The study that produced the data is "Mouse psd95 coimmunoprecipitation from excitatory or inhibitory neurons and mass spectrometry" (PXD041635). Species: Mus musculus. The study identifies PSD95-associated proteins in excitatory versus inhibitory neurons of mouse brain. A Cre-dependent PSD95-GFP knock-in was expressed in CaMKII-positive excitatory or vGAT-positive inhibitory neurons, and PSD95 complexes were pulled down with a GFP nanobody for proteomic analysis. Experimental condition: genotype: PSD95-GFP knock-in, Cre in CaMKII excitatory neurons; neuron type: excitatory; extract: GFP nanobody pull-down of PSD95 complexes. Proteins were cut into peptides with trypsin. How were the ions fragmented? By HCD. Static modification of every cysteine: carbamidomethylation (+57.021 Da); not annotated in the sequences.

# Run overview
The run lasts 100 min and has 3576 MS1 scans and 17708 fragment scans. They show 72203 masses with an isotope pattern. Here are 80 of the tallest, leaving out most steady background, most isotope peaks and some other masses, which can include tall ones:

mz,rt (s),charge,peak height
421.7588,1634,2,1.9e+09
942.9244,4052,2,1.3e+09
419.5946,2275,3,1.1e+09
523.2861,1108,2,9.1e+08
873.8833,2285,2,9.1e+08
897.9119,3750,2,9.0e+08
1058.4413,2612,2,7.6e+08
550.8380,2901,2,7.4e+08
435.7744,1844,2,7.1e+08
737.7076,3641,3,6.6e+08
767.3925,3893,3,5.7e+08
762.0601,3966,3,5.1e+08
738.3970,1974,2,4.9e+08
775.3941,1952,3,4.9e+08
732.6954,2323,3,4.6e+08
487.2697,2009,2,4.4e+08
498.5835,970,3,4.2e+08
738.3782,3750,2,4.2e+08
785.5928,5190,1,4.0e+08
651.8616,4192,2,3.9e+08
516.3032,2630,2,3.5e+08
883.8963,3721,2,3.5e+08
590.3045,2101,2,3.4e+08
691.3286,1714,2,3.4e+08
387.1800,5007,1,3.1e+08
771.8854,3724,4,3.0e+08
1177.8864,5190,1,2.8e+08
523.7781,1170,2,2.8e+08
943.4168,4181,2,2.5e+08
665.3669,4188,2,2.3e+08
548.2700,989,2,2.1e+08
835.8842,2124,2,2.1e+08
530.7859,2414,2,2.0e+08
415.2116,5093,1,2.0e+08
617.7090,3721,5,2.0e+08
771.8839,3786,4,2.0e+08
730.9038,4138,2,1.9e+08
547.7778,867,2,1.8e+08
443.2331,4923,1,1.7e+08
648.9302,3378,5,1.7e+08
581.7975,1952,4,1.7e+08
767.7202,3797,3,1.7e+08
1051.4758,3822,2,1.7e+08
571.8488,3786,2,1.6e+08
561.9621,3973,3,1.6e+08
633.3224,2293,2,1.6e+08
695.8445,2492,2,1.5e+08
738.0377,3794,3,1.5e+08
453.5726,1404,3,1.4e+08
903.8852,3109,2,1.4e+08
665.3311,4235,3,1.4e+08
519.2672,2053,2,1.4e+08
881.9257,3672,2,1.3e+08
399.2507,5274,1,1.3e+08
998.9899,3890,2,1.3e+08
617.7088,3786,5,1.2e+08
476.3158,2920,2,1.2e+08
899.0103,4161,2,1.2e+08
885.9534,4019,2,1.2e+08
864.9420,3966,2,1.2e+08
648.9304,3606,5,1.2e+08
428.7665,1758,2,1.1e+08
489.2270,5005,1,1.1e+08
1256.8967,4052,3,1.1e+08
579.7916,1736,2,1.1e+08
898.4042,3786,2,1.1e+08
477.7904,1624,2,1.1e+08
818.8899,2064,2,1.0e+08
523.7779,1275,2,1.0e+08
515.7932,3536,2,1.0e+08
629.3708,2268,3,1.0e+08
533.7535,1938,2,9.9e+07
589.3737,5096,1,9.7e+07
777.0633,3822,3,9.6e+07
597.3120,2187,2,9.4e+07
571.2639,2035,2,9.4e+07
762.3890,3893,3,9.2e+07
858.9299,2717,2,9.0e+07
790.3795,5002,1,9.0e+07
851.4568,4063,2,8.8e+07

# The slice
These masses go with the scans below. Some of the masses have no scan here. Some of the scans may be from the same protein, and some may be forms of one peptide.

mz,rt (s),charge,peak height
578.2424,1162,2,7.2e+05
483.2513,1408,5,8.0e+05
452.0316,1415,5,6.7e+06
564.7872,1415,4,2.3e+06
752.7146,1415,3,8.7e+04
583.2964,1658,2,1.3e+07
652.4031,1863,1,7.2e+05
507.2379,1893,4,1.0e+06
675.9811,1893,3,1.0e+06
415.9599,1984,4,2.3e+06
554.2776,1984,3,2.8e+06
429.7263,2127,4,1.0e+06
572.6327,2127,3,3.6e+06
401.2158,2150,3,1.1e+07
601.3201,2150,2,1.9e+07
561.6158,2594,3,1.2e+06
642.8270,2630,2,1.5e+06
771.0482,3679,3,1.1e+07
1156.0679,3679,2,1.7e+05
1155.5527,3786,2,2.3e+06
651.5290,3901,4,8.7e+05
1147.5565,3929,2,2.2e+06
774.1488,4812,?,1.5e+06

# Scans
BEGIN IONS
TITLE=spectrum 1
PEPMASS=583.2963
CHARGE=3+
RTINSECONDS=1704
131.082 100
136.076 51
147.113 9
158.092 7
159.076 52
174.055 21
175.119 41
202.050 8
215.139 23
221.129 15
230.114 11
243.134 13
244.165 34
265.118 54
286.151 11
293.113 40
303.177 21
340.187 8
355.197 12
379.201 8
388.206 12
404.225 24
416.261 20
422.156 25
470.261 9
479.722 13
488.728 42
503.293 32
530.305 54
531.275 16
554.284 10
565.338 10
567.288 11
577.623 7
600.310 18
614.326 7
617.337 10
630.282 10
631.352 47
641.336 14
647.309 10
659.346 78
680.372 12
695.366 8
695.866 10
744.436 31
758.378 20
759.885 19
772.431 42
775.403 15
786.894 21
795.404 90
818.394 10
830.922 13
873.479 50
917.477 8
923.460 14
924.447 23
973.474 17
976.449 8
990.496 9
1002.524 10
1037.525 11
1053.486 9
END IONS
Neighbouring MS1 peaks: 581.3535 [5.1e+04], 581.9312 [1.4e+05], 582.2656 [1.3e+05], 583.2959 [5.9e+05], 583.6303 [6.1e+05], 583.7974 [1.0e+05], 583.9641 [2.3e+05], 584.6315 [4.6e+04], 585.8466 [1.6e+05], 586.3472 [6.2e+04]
First choice: SAAERDKW[Dioxidation]IENLQR (confidence 90%)
Protein: Ras/Rap GTPase-activating protein SynGAP (Syngap1, F6SEU4)
Annotated peaks: y1 (175.119); y2 (303.177); y3 (416.261); y4 (530.305); y5 (659.346); y6 (772.431); y7 (990.496); y10(2+) (695.366); y11(2+) (759.885); y12(2+) (795.404); y13(2+) (830.922); y13(3+) (554.284); b2 (159.076); b3 (230.114); b6 (630.282); b7 (758.378); b8 (976.449); b8(2+) (488.728); y1-NH3 (158.092); y2-NH3 (286.151); y5-H2O (641.336); y7-NH3 (973.474); y12-NH3(2+) (786.894); b8-H2O(2+) (479.722); a2 (131.082); precursor-NH3(3+) (577.623); int(IE-CO) (215.139); int(IE) (243.134); int(IENL) (470.261); y10(2+) iso1 (695.866)

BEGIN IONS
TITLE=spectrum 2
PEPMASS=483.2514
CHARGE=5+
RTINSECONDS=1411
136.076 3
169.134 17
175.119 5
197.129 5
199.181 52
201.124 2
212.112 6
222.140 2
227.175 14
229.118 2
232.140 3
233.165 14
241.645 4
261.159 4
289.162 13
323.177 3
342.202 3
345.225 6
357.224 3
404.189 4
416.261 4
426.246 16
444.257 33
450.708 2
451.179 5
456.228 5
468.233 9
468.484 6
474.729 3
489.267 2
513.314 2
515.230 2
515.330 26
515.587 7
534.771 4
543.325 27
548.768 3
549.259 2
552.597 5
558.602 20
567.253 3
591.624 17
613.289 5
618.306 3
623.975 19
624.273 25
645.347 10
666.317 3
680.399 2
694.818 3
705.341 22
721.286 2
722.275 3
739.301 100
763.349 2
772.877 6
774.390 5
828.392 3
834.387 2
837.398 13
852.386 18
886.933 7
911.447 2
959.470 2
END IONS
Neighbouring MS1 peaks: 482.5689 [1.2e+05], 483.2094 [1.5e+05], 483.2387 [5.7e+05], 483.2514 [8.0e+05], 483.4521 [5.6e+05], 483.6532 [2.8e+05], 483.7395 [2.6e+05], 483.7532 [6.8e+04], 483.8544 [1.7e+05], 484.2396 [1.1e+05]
First choice: RTVSVPVEGRPHGEHEYHLGR (confidence 99%)
Protein: Ras/Rap GTPase-activating protein SynGAP (Syngap1, F6SEU4)
Annotated peaks: y1 (175.119); y2 (232.140); y3 (345.225); y4(2+) (241.645); y5 (645.347); y5(2+) (323.177); y6 (774.390); y7 (911.447); y7(2+) (456.228); y9(2+) (549.259); y11(2+) (666.317); y13(2+) (772.877); y13(3+) (515.587); y14(2+) (837.398); y14(3+) (558.602); y15(2+) (886.933); y15(3+) (591.624); y16(3+) (623.975); b3 (357.224); b4 (444.257); b5 (543.325); y14-H2O(2+) (828.392); b4-H2O (426.246); a4 (416.261); a5 (515.330); imm Y (136.076)

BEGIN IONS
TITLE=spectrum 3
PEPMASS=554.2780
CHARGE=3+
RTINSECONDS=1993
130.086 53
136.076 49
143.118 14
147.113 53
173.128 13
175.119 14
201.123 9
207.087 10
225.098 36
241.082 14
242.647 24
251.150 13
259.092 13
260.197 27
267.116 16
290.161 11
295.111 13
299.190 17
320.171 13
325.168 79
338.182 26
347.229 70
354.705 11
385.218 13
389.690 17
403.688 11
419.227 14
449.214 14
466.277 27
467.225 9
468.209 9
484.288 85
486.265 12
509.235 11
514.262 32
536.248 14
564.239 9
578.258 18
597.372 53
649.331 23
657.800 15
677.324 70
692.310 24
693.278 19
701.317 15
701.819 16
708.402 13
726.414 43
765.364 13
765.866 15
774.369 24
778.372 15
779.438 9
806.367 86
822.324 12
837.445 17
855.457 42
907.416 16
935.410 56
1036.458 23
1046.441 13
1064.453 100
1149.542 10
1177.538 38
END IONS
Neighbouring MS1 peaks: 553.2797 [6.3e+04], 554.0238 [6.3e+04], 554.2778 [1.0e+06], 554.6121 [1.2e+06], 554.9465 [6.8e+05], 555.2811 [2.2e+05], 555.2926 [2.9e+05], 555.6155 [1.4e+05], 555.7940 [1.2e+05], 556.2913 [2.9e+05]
First choice: LDREYEEEIHSLK (confidence 99%)
Protein: a variant or close relative of Ras/Rap GTPase-activating protein SynGAP (Syngap1, F6SEU4)
Annotated peaks: y1 (147.113); y2 (260.197); y3 (347.229); y4 (484.288); y4(2+) (242.647); y5 (597.372); y5(2+) (299.190); y6 (726.414); y7 (855.457); y12(2+) (774.369); b3 (385.218); b4 (514.262); b5 (677.324); b6 (806.367); b6(2+) (403.688); b7 (935.410); b7(2+) (468.209); b8 (1064.453); b9 (1177.538); b10(2+) (657.800); b11(2+) (701.317); y1-NH3 (130.086); y4-H2O (466.277); y6-H2O (708.402); y6-H2O(2+) (354.705); y7-H2O (837.445); y7-H2O(2+) (419.227); y12-H2O(2+) (765.364); b8-H2O (1046.441); b11-H2O(2+) (692.310); a2 (201.123); a4 (486.265); a5 (649.331); a6 (778.372); a7 (907.416); a8 (1036.458); a9 (1149.542); int(HS-H2O) (207.087); int(HS) (225.098); int(EE-H2O) (241.082); int(IH) (251.150); int(EE) (259.092); int(IHS-H2O) (320.171); int(IHS) (338.182); int(REY) (449.214); int(EIHS) (467.225); int(EEIH) (509.235); int(DREY) (564.239); int(REYE) (578.258); imm Y (136.076); b11(2+) iso1 (701.819); y12-H2O(2+) iso1 (765.866)

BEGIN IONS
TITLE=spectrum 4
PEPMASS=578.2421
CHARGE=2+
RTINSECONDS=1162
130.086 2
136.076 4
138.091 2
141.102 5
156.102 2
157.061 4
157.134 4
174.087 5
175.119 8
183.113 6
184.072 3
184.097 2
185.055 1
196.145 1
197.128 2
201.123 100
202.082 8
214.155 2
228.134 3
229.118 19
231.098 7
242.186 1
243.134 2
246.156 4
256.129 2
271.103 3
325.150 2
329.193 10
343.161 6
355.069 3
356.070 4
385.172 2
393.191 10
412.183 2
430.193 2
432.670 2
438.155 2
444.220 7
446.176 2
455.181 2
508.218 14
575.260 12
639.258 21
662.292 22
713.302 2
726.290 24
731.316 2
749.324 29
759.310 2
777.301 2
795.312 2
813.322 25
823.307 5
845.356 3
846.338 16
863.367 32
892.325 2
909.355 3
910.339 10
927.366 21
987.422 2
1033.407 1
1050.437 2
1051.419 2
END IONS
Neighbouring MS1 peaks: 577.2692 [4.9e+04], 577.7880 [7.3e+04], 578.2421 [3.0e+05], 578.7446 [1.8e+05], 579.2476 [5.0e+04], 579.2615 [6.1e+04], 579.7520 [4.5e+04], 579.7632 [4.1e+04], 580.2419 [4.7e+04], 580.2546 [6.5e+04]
First choice: DLNSSMDM[Oxidation]AR (confidence 99%)
Protein: a variant or close relative of Ras/Rap GTPase-activating protein SynGAP (Syngap1, F6SEU4)
Annotated peaks: y1 (175.119); y2 (246.156); y3 (393.191); y4 (508.218); y5 (639.258); y6 (726.290); y7 (813.322); y8 (927.366); b2 (229.118); b3 (343.161); b4 (430.193); y3-CH4SO (329.193); y4-CH4SO (444.220); y5-CH4SO (575.260); y6-CH4SO (662.292); y7-CH4SO (749.324); y7-H2O (795.312); y8-CH4SO (863.367); y8-H2O (909.355); y8-H2O(2+) (455.181); b3-H2O (325.150); b4-H2O (412.183); b8-H2O (892.325); a2 (201.123); int(NS-CO) (174.087); int(NS-H2O) (184.072); int(NS) (202.082); int(LN) (228.134)

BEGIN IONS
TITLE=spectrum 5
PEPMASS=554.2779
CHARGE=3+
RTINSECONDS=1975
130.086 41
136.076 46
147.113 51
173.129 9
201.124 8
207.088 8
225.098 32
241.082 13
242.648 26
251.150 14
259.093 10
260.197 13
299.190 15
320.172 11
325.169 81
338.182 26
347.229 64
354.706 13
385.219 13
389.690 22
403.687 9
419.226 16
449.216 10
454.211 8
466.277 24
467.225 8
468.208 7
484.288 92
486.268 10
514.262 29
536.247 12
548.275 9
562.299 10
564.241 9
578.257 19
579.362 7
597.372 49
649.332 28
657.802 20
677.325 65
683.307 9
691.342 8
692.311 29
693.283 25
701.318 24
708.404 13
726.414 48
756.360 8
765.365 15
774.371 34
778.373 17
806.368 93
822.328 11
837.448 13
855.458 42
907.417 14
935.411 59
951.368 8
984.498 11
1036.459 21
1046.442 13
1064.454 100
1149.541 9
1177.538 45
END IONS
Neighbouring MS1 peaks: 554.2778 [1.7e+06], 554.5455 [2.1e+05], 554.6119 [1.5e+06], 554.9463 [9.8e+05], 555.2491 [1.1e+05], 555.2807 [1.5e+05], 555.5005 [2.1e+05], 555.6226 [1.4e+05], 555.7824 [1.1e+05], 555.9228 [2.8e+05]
Same precursor as scan 3 and at about the same time. The peaks in common include that scan's y3, y4, y4(2+), y5, y5(2+), y6, y7 and y12(2+).
First choice: LDREYEEEIHSLK (confidence 99%)
Protein: a variant or close relative of Ras/Rap GTPase-activating protein SynGAP (Syngap1, F6SEU4)
Annotated peaks: y1 (147.113); y2 (260.197); y3 (347.229); y4 (484.288); y4(2+) (242.648); y5 (597.372); y5(2+) (299.190); y6 (726.414); y7 (855.458); y8 (984.498); y12(2+) (774.371); b3 (385.219); b4 (514.262); b5 (677.325); b6 (806.368); b6(2+) (403.687); b7 (935.411); b7(2+) (468.208); b8 (1064.454); b9 (1177.538); b10(2+) (657.802); b11(2+) (701.318); y1-NH3 (130.086); y4-H2O (466.277); y5-H2O (579.362); y6-H2O (708.404); y6-H2O(2+) (354.706); y7-H2O (837.448); y7-H2O(2+) (419.226); y12-H2O(2+) (765.365); b8-H2O (1046.442); b11-H2O(2+) (692.311); a2 (201.124); a4 (486.268); a5 (649.332); a6 (778.373); a7 (907.417); a8 (1036.459); a9 (1149.541); precursor-H2O(3+) (548.275); int(HS-H2O) (207.088); int(HS) (225.098); int(EE-H2O) (241.082); int(IH) (251.150); int(EE) (259.093); int(IHS-H2O) (320.172); int(IHS) (338.182); int(REY) (449.216); int(EIHS) (467.225); int(DREY) (564.241); int(REYE) (578.257); imm Y (136.076)

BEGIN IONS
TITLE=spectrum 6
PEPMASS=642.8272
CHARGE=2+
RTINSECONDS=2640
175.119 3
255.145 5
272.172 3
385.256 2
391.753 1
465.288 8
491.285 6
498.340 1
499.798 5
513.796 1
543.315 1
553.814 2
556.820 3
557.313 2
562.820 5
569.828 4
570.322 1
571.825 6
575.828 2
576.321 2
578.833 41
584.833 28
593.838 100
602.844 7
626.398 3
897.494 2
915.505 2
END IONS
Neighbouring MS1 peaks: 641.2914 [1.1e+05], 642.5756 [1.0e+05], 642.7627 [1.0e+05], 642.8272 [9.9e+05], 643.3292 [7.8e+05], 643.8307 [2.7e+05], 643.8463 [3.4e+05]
First choice: TSS[Phospho]FRQILPR (confidence 95%)
Protein: Ras/Rap GTPase-activating protein SynGAP (Syngap1, F6SEU4)
Annotated peaks: y1 (175.119); y2 (272.172); y3 (385.256); y4 (498.340); y5 (626.398); y6(2+) (391.753); y7(2+) (465.288); y2-NH3 (255.145); y8-H3PO4(2+) (499.798); y9-H3PO4(2+) (543.315); b8-H3PO4 (915.505); precursor-H3PO4(2+) (593.838)

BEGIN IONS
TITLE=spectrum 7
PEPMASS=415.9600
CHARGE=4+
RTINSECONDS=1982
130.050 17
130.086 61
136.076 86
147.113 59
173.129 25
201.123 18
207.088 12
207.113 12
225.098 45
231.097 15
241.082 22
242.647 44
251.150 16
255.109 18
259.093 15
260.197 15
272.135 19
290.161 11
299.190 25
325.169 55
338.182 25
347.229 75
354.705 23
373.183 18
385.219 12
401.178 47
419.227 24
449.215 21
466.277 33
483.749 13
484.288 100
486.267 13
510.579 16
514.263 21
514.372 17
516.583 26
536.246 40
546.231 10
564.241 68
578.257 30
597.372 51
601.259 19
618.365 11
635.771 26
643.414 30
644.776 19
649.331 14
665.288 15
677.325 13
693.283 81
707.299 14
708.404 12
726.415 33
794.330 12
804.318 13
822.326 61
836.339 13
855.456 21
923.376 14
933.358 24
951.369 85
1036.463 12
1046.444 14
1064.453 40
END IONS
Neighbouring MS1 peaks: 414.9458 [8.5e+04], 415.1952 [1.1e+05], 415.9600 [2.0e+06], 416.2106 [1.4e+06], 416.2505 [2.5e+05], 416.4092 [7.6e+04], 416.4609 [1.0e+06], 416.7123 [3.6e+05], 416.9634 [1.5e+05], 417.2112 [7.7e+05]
Same neutral mass as scan 5, at another charge and at about the same time. The peaks in common include that scan's y2, y3, y4, y4(2+), y5, y5(2+), y6 and y7.
First choice: LDREYEEEIHSLK (confidence 99%)
Protein: a variant or close relative of Ras/Rap GTPase-activating protein SynGAP (Syngap1, F6SEU4)
Annotated peaks: y1 (147.113); y2 (260.197); y3 (347.229); y4 (484.288); y4(2+) (242.647); y5 (597.372); y5(2+) (299.190); y6 (726.415); y7 (855.456); y12(3+) (516.583); b3 (385.219); b4 (514.263); b5 (677.325); b8 (1064.453); y1-NH3 (130.086); y4-H2O (466.277); y6-H2O (708.404); y6-H2O(2+) (354.705); y7-H2O(2+) (419.227); y8-H2O(2+) (483.749); b8-H2O (1046.444); a2 (201.123); a4 (486.267); a5 (649.331); a8 (1036.463); int(HS-H2O) (207.088); int(HS) (225.098); int(EE-CO) (231.097); int(EE-H2O) (241.082); int(IH) (251.150); int(EE) (259.093); int(DR) (272.135); int(IHS) (338.182); int(DRE) (401.178); int(REY) (449.215); int(DREY) (564.241); int(REYE) (578.257); imm Y (136.076)

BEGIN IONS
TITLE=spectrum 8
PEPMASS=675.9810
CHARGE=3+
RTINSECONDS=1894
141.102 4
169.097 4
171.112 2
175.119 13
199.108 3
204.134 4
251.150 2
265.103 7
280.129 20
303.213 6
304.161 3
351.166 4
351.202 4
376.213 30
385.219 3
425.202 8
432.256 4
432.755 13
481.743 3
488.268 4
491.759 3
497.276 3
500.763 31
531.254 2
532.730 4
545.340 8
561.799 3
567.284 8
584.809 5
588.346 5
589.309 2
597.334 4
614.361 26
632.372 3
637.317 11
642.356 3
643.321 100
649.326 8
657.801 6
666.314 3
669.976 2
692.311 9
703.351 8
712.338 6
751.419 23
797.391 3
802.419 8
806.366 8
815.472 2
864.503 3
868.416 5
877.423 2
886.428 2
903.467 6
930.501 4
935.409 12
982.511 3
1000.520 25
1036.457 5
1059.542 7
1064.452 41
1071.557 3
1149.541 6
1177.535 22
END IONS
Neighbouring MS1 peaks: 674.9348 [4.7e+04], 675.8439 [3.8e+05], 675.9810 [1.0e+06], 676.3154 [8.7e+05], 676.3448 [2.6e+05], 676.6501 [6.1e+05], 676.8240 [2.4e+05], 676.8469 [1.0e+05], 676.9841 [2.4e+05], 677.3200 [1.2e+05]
Against scan 3, the neutral mass is about 365.11 Da heavier. Shared peaks include scan 3's b3, b6, b7, b8, b9 and b10(2+). Moved by the same mass, divided by the ion's charge: scan 3's y3 to 712.338 (y5 here), y4(2+) to 425.202 (y6(2+) here), y5(2+) to 481.743 (y7(2+) here).
First choice: LDREYEEEIHS[Phospho]LKER (confidence 99%)
Protein: a variant or close relative of Ras/Rap GTPase-activating protein SynGAP (Syngap1, F6SEU4)
Annotated peaks: y1 (175.119); y2 (304.161); y3 (432.256); y4 (545.340); y5 (712.338); y6(2+) (425.202); y7(2+) (481.743); b3 (385.219); b6 (806.366); b7 (935.409); b8 (1064.452); b8(2+) (532.730); b9 (1177.535); b10(2+) (657.801); y5-H3PO4 (614.361); y6-H3PO4 (751.419); y6-H3PO4(2+) (376.213); y7-H3PO4 (864.503); y7-H3PO4(2+) (432.755); y8-H3PO4(2+) (497.276); y9-H3PO4(2+) (561.799); b11-H3PO4(2+) (692.311); b14-H3PO4(2+) (877.423); a8 (1036.457); a9 (1149.541); precursor-H3PO4(3+) (643.321); precursor-H2O(3+) (669.976); int(IH) (251.150)

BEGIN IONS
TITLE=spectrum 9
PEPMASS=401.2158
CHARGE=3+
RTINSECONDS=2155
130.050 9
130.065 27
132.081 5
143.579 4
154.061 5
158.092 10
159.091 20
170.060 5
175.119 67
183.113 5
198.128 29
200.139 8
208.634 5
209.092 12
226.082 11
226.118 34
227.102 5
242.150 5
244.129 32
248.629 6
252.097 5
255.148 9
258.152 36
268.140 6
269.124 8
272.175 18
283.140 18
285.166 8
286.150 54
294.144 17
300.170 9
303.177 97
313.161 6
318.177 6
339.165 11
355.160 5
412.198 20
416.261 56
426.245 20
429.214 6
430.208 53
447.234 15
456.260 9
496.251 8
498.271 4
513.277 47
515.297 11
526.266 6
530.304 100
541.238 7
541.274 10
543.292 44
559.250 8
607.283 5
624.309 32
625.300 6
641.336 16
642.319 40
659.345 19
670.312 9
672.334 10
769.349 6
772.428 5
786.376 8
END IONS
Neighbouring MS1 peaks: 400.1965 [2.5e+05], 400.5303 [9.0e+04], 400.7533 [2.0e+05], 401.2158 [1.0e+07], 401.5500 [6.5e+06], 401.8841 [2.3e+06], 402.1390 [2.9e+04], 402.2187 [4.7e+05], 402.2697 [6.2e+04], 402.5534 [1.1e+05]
Relative to scan 1, this peptide measures about 546.24 Da lighter. Shared peaks include that scan's y1, y2, y3, y4, y5 and y6. Shifted by that mass: that scan's b8 to 430.208 (b3 here).
First choice: DKWIENLQR (confidence 99%)
Protein: Ras/Rap GTPase-activating protein SynGAP (Syngap1, F6SEU4)
Annotated peaks: y1 (175.119); y2 (303.177); y3 (416.261); y3(2+) (208.634); y4 (530.304); y5 (659.345); y6 (772.428); b2 (244.129); b3 (430.208); b4 (543.292); b5 (672.334); b6 (786.376); y1-NH3 (158.092); y2-H2O (285.166); y2-NH3 (286.150); y2-NH3(2+) (143.579); y4-NH3 (513.277); y5-H2O (641.336); y5-NH3 (642.319); b2-H2O (226.118); b2-NH3 (227.102); b3-H2O (412.198); b4-NH3 (526.266); b6-NH3 (769.349); a4 (515.297); int(LQ) (242.150); int(WI-CO) (272.175); int(WI) (300.170); int(WIE) (429.214); imm W (159.091)

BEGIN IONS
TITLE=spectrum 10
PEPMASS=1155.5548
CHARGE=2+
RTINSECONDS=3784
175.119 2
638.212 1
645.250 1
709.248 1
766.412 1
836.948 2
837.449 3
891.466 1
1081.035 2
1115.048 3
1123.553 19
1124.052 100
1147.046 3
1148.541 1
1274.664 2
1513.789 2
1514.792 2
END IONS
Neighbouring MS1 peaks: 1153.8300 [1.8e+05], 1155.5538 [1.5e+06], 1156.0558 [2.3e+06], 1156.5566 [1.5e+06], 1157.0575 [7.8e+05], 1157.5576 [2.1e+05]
First choice: [Gln->pyro-Glu]-QYSM[Oxidation]EAAPAAPFRPSQGFLSR (confidence 60%)
Protein: Ras/Rap GTPase-activating protein SynGAP (Syngap1, F6SEU4), if the peptide is right
Annotated peaks: y1 (175.119); y8 (891.466); y16(2+) (836.948); b5 (638.212); b6 (709.248); y11-NH3 (1274.664); y14-NH3 (1513.789); b6-CH4SO (645.250); precursor-CH4SO(2+) (1123.553); precursor-NH3(2+) (1147.046); y16(2+) iso1 (837.449); y14-NH3 iso1 (1514.792)

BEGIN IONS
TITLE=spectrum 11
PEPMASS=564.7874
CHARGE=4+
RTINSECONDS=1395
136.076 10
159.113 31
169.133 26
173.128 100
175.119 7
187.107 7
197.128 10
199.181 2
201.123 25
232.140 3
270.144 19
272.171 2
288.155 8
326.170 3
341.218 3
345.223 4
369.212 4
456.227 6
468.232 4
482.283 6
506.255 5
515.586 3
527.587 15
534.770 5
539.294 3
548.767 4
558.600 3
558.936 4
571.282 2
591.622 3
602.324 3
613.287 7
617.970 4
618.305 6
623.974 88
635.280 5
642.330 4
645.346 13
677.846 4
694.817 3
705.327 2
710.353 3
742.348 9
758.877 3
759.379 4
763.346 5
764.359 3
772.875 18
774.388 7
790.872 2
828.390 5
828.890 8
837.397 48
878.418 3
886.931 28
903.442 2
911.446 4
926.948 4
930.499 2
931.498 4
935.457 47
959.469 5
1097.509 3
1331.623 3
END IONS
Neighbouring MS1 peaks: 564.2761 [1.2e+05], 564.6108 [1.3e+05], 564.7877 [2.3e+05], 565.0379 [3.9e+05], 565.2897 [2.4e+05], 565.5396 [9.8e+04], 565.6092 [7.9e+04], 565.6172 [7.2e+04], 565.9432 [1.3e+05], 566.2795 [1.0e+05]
Relative to scan 2, this peptide measures about 156.10 Da lighter. Recurring here: scan 2's y7(2+), y13(2+), y13(3+), y14(2+), y14(3+), y15(2+), y15(3+) and y16(3+). Moved by the same mass: that scan's b3 to 201.123 (b2 here), b4 to 288.155 (b3 here).
First choice: TVSVPVEGRPHGEHEYHLGR (confidence 99%)
Protein: Ras/Rap GTPase-activating protein SynGAP (Syngap1, F6SEU4)
Annotated peaks: y1 (175.119); y2 (232.140); y3 (345.223); y4 (482.283); y5 (645.346); y6 (774.388); y7 (911.446); y7(2+) (456.227); y9 (1097.509); y11 (1331.623); y13(2+) (772.875); y13(3+) (515.586); y14(2+) (837.397); y14(3+) (558.600); y15(2+) (886.931); y15(3+) (591.622); y16(2+) (935.457); y16(3+) (623.974); b2 (201.123); b3 (288.155); y13-NH3(2+) (764.359); y14-H2O(2+) (828.390); y14-NH3(2+) (828.890); y15-NH3(2+) (878.418); y16-NH3(2+) (926.948); b3-H2O (270.144); b4-H2O (369.212); a2 (173.128); int(VS-CO) (159.113); int(VP-CO) (169.133); int(VS) (187.107); int(VP) (197.128); int(PVE) (326.170); int(PVEGR) (539.294); imm Y (136.076); y14(3+) iso1 (558.936)

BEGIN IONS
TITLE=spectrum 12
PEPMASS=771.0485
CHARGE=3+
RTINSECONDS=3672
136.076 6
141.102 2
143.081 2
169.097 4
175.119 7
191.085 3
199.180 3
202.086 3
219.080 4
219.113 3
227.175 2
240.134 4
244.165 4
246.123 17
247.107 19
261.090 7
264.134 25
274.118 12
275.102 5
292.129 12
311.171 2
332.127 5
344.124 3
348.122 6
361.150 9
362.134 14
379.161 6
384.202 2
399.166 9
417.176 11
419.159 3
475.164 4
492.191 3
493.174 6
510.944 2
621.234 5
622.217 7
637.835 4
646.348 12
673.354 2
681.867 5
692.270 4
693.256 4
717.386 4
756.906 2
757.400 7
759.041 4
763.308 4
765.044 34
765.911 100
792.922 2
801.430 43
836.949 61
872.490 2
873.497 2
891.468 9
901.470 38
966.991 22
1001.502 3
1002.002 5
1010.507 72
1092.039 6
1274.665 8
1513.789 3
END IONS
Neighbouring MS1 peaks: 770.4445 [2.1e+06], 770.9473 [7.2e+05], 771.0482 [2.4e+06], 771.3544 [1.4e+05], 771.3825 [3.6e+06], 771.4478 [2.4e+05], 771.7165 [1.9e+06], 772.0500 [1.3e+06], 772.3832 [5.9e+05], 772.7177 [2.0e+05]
First choice: QYSMEAAPAAPFRPSQGFLSR (confidence 99%)
Protein: Ras/Rap GTPase-activating protein SynGAP (Syngap1, F6SEU4)
Annotated peaks: y1 (175.119); y8 (891.468); y11(2+) (646.348); y12(2+) (681.867); y13(2+) (717.386); y14(2+) (765.911); y15(2+) (801.430); y16(2+) (836.949); y17(2+) (901.470); y18(2+) (966.991); y19(2+) (1010.507); y20(2+) (1092.039); b2 (292.129); b3 (379.161); y11-NH3 (1274.665); y11-NH3(2+) (637.835); y12-NH3(2+) (673.354); y14-NH3 (1513.789); y14-H2O(2+) (756.906); y14-NH3(2+) (757.400); y15-NH3(2+) (792.922); y19-H2O(2+) (1001.502); y19-NH3(2+) (1002.002); b2-H2O (274.118); b2-NH3 (275.102); b3-H2O (361.150); b3-NH3 (362.134); b4-H2O (492.191); b4-NH3 (493.174); b5-H2O (621.234); b5-NH3 (622.217); b6-H2O (692.270); b6-NH3 (693.256); b7-H2O (763.308); a2 (264.134); precursor-H2O(3+) (765.044); int(AP-CO) (141.102); int(AA) (143.081); int(AP) (169.097); int(SM-CO) (191.085); int(SM) (219.080); int(AAP) (240.134); int(ME) (261.090); int(AAPA) (311.171); int(MEA) (332.127); int(SME) (348.122); int(SMEA) (419.159); imm Y (136.076)

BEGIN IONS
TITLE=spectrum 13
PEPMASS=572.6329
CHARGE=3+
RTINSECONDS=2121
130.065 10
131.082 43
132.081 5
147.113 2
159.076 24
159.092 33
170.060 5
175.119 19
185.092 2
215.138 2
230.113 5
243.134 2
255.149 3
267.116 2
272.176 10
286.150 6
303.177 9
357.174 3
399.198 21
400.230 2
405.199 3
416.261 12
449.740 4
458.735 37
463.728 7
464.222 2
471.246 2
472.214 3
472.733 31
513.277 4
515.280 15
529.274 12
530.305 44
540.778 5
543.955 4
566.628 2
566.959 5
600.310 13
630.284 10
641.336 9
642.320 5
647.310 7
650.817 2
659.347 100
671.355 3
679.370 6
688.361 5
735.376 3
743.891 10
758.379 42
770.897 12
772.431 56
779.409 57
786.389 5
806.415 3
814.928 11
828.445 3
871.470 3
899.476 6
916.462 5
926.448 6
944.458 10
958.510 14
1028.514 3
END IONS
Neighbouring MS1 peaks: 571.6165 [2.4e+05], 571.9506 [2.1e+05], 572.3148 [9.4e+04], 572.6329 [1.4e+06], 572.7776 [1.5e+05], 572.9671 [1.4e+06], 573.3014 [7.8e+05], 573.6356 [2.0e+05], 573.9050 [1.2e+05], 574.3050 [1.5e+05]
Relative to scan 1, this peptide measures about 31.99 Da lighter. The peaks in common include that scan's b6, b7, y1, y2, y3, y4, y5 and y6. Shifted by that mass, divided by the ion's charge: scan 1's b8 to 944.458, b8(2+) to 472.733, y7 to 958.510, y10(2+) to 679.370, y11(2+) to 743.891.
First choice: SAAERDKWIENLQR (confidence 99%)
Protein: Ras/Rap GTPase-activating protein SynGAP (Syngap1, F6SEU4)
Annotated peaks: y1 (175.119); y2 (303.177); y3 (416.261); y4 (530.305); y5 (659.347); y6 (772.431); y7 (958.510); y10(2+) (679.370); y11(2+) (743.891); y12(2+) (779.409); y13(2+) (814.928); b2 (159.076); b3 (230.113); b6 (630.284); b7 (758.379); b8 (944.458); b8(2+) (472.733); b9(2+) (529.274); b11(2+) (650.817); y2-NH3 (286.150); y4-NH3 (513.277); y5-H2O (641.336); y5-NH3 (642.320); y7-NH3(2+) (471.246); y11-NH3(2+) (735.376); y12-NH3(2+) (770.897); y13-NH3(2+) (806.415); b8-H2O (926.448); b8-H2O(2+) (463.728); b8-NH3(2+) (464.222); a2 (131.082); a8 (916.462); precursor-H2O(3+) (566.628); precursor-NH3(3+) (566.959); int(IE-CO) (215.138); int(IE) (243.134); int(IEN) (357.174); int(RDK) (400.230); int(AERD) (472.214); imm W (159.092)

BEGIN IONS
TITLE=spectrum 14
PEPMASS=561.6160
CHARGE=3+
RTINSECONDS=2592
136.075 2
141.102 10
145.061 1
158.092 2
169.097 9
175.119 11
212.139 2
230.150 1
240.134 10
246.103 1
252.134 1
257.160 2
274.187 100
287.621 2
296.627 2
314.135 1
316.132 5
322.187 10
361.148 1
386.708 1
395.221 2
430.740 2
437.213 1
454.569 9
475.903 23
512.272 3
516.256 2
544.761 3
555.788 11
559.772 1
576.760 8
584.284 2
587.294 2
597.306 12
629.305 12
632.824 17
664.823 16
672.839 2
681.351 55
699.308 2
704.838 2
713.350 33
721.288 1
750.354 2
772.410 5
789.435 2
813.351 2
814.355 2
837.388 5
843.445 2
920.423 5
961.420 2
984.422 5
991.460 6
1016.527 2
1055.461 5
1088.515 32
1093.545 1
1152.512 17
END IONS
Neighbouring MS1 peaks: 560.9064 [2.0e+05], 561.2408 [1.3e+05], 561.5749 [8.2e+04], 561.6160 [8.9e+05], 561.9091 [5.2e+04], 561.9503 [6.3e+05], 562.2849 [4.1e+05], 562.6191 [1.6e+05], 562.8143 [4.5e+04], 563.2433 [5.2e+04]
First choice: GSIPAM[Oxidation]SYAPFRDVR (confidence 99%)
Protein: Ras/Rap GTPase-activating protein SynGAP (Syngap1, F6SEU4)
Annotated peaks: y1 (175.119); y2 (274.187); y6 (789.435); y6(2+) (395.221); y7(2+) (430.740); y8(2+) (512.272); y9(2+) (555.788); y10(2+) (629.305); y11(2+) (664.823); y12(2+) (713.350); y12(3+) (475.903); b2 (145.061); b10 (991.460); y1-NH3 (158.092); y2-NH3 (257.160); y6-NH3 (772.410); y6-NH3(2+) (386.708); y7-NH3 (843.445); y9-NH3 (1093.545); y10-CH4SO(2+) (597.306); y11-CH4SO(2+) (632.824); y12-CH4SO(2+) (681.351); y12-NH3(2+) (704.838); b3-H2O (240.134); a3 (230.150); int(PA-CO) (141.102); int(PA) (169.097); int(PAM[Oxidation]) (316.132); int(PFRD) (516.256); imm Y (136.075)

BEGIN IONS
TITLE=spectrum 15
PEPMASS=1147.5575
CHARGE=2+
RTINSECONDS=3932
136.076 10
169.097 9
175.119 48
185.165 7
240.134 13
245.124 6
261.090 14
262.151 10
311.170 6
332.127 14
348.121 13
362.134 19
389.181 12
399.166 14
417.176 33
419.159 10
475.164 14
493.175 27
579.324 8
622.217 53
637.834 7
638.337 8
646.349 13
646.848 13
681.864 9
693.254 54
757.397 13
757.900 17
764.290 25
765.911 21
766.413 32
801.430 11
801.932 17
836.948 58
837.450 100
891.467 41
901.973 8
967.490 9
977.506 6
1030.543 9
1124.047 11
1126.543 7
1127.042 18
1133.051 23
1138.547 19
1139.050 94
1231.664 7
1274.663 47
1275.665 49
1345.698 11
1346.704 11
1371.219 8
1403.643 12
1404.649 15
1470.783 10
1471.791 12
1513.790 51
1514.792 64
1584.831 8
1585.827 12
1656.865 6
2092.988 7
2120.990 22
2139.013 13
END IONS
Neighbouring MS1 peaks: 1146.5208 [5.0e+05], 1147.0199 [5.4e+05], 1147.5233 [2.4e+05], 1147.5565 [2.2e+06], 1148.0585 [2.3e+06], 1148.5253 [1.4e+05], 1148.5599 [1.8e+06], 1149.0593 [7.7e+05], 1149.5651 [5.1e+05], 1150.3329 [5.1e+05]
Relative to scan 12, the neutral mass is about 17.02 Da lighter. Shared peaks include scan 12's y1, y8, y11(2+), y12(2+), y14(2+), y15(2+) and y16(2+). Moved by the same mass: that scan's b3 to 362.134.
First choice: [Gln->pyro-Glu]-QYSMEAAPAAPFRPSQGFLSR (confidence 99%)
Protein: Ras/Rap GTPase-activating protein SynGAP (Syngap1, F6SEU4)
Annotated peaks: y1 (175.119); y2 (262.151); y5 (579.324); y8 (891.467); y11(2+) (646.349); y12(2+) (681.864); y14(2+) (765.911); y15(2+) (801.430); y16(2+) (836.948); b3 (362.134); b4 (493.175); b5 (622.217); b6 (693.254); b7 (764.290); b13 (1403.643); y2-NH3 (245.124); y9-NH3 (1030.543); y11-NH3 (1274.663); y11-NH3(2+) (637.834); y12-NH3 (1345.698); y14-NH3 (1513.790); y14-NH3(2+) (757.397); y15-NH3 (1584.831); b4-H2O (475.164); precursor-H2O(2+) (1138.547); precursor-NH3(2+) (1139.050); int(AP) (169.097); int(AAP) (240.134); int(ME) (261.090); int(AAPA) (311.170); int(MEA) (332.127); int(SME) (348.121); int(SMEA) (419.159); imm Y (136.076); y11-NH3(2+) iso1 (638.337); y11(2+) iso1 (646.848); y14-NH3(2+) iso1 (757.900); y14(2+) iso1 (766.413); y15(2+) iso1 (801.932); y16(2+) iso1 (837.450); y11-NH3 iso1 (1275.665); y12-NH3 iso1 (1346.704); b13 iso1 (1404.649); y14-NH3 iso1 (1514.792); y15-NH3 iso1 (1585.827)

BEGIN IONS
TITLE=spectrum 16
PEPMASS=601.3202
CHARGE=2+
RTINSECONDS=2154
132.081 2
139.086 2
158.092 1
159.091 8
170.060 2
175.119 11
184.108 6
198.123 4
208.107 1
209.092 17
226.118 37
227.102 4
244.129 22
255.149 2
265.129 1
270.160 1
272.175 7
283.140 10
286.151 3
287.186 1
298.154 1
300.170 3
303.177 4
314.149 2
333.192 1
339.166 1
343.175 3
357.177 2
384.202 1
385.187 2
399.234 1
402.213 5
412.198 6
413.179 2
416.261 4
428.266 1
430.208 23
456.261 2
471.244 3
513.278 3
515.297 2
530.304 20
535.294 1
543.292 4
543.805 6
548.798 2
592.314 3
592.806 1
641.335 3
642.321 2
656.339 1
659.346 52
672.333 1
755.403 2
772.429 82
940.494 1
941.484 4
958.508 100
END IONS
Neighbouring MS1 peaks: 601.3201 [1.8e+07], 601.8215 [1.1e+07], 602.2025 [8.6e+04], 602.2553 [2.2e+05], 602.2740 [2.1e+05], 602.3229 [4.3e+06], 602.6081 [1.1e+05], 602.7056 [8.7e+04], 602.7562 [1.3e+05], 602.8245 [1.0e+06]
Same neutral mass as scan 9, in a different charge state and at about the same time. The peaks in common include that scan's b4, b5, y1, y2, y3, y4, y5 and y6.
First choice: DKWIENLQR (confidence 99%)
Protein: Ras/Rap GTPase-activating protein SynGAP (Syngap1, F6SEU4)
Annotated peaks: y1 (175.119); y2 (303.177); y3 (416.261); y4 (530.304); y5 (659.346); y6 (772.429); y7 (958.508); y8(2+) (543.805); b2 (244.129); b3 (430.208); b4 (543.292); b5 (672.333); y1-NH3 (158.092); y2-NH3 (286.151); y3-NH3 (399.234); y4-NH3 (513.278); y5-H2O (641.335); y5-NH3 (642.321); y6-NH3 (755.403); y7-H2O (940.494); y7-NH3 (941.484); y7-NH3(2+) (471.244); y8-NH3(2+) (535.294); b2-H2O (226.118); b2-NH3 (227.102); b3-H2O (412.198); b3-NH3 (413.179); a3 (402.213); a4 (515.297); precursor-H2O(2+) (592.314); precursor-NH3(2+) (592.806); int(WI-CO) (272.175); int(WI) (300.170); int(IEN-H2O) (339.166); int(IEN) (357.177); int(KWI) (428.266); imm W (159.091)

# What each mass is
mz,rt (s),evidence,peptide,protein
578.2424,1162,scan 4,DLNSSMDM[Oxidation]AR,a variant or close relative of Syngap1
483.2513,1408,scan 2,RTVSVPVEGRPHGEHEYHLGR,Syngap1
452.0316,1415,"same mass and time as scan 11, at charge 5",TVSVPVEGRPHGEHEYHLGR,Syngap1
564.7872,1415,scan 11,TVSVPVEGRPHGEHEYHLGR,Syngap1
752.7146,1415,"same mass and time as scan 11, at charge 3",TVSVPVEGRPHGEHEYHLGR,Syngap1
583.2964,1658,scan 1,SAAERDKW[Dioxidation]IENLQR,Syngap1
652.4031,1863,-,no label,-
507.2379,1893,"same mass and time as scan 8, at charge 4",LDREYEEEIHS[Phospho]LKER,a variant or close relative of Syngap1
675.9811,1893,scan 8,LDREYEEEIHS[Phospho]LKER,a variant or close relative of Syngap1
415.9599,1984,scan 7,LDREYEEEIHSLK,a variant or close relative of Syngap1
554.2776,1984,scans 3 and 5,LDREYEEEIHSLK,a variant or close relative of Syngap1
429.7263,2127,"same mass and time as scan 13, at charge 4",SAAERDKWIENLQR,Syngap1
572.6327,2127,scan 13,SAAERDKWIENLQR,Syngap1
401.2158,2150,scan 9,DKWIENLQR,Syngap1
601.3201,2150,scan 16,DKWIENLQR,Syngap1
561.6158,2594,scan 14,GSIPAM[Oxidation]SYAPFRDVR,Syngap1
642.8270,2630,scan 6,TSS[Phospho]FRQILPR,Syngap1
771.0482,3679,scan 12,QYSMEAAPAAPFRPSQGFLSR,Syngap1
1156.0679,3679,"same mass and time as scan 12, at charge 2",QYSMEAAPAAPFRPSQGFLSR,Syngap1
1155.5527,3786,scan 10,[Gln->pyro-Glu]-QYSM[Oxidation]EAAPAAPFRPSQGFLSR (uncertain),"Syngap1, if the peptide is right"
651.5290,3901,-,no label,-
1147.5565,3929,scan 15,[Gln->pyro-Glu]-QYSMEAAPAAPFRPSQGFLSR,Syngap1
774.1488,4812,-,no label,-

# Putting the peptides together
- Scans 1, 2, 3, 4, 5, 6, 7, 8, 9, 11, 12, 13, 14, 15 and 16: 10 peptides of Ras/Rap GTPase-activating protein SynGAP (Syngap1, F6SEU4) or of its close relatives. Scan 10 may belong here too.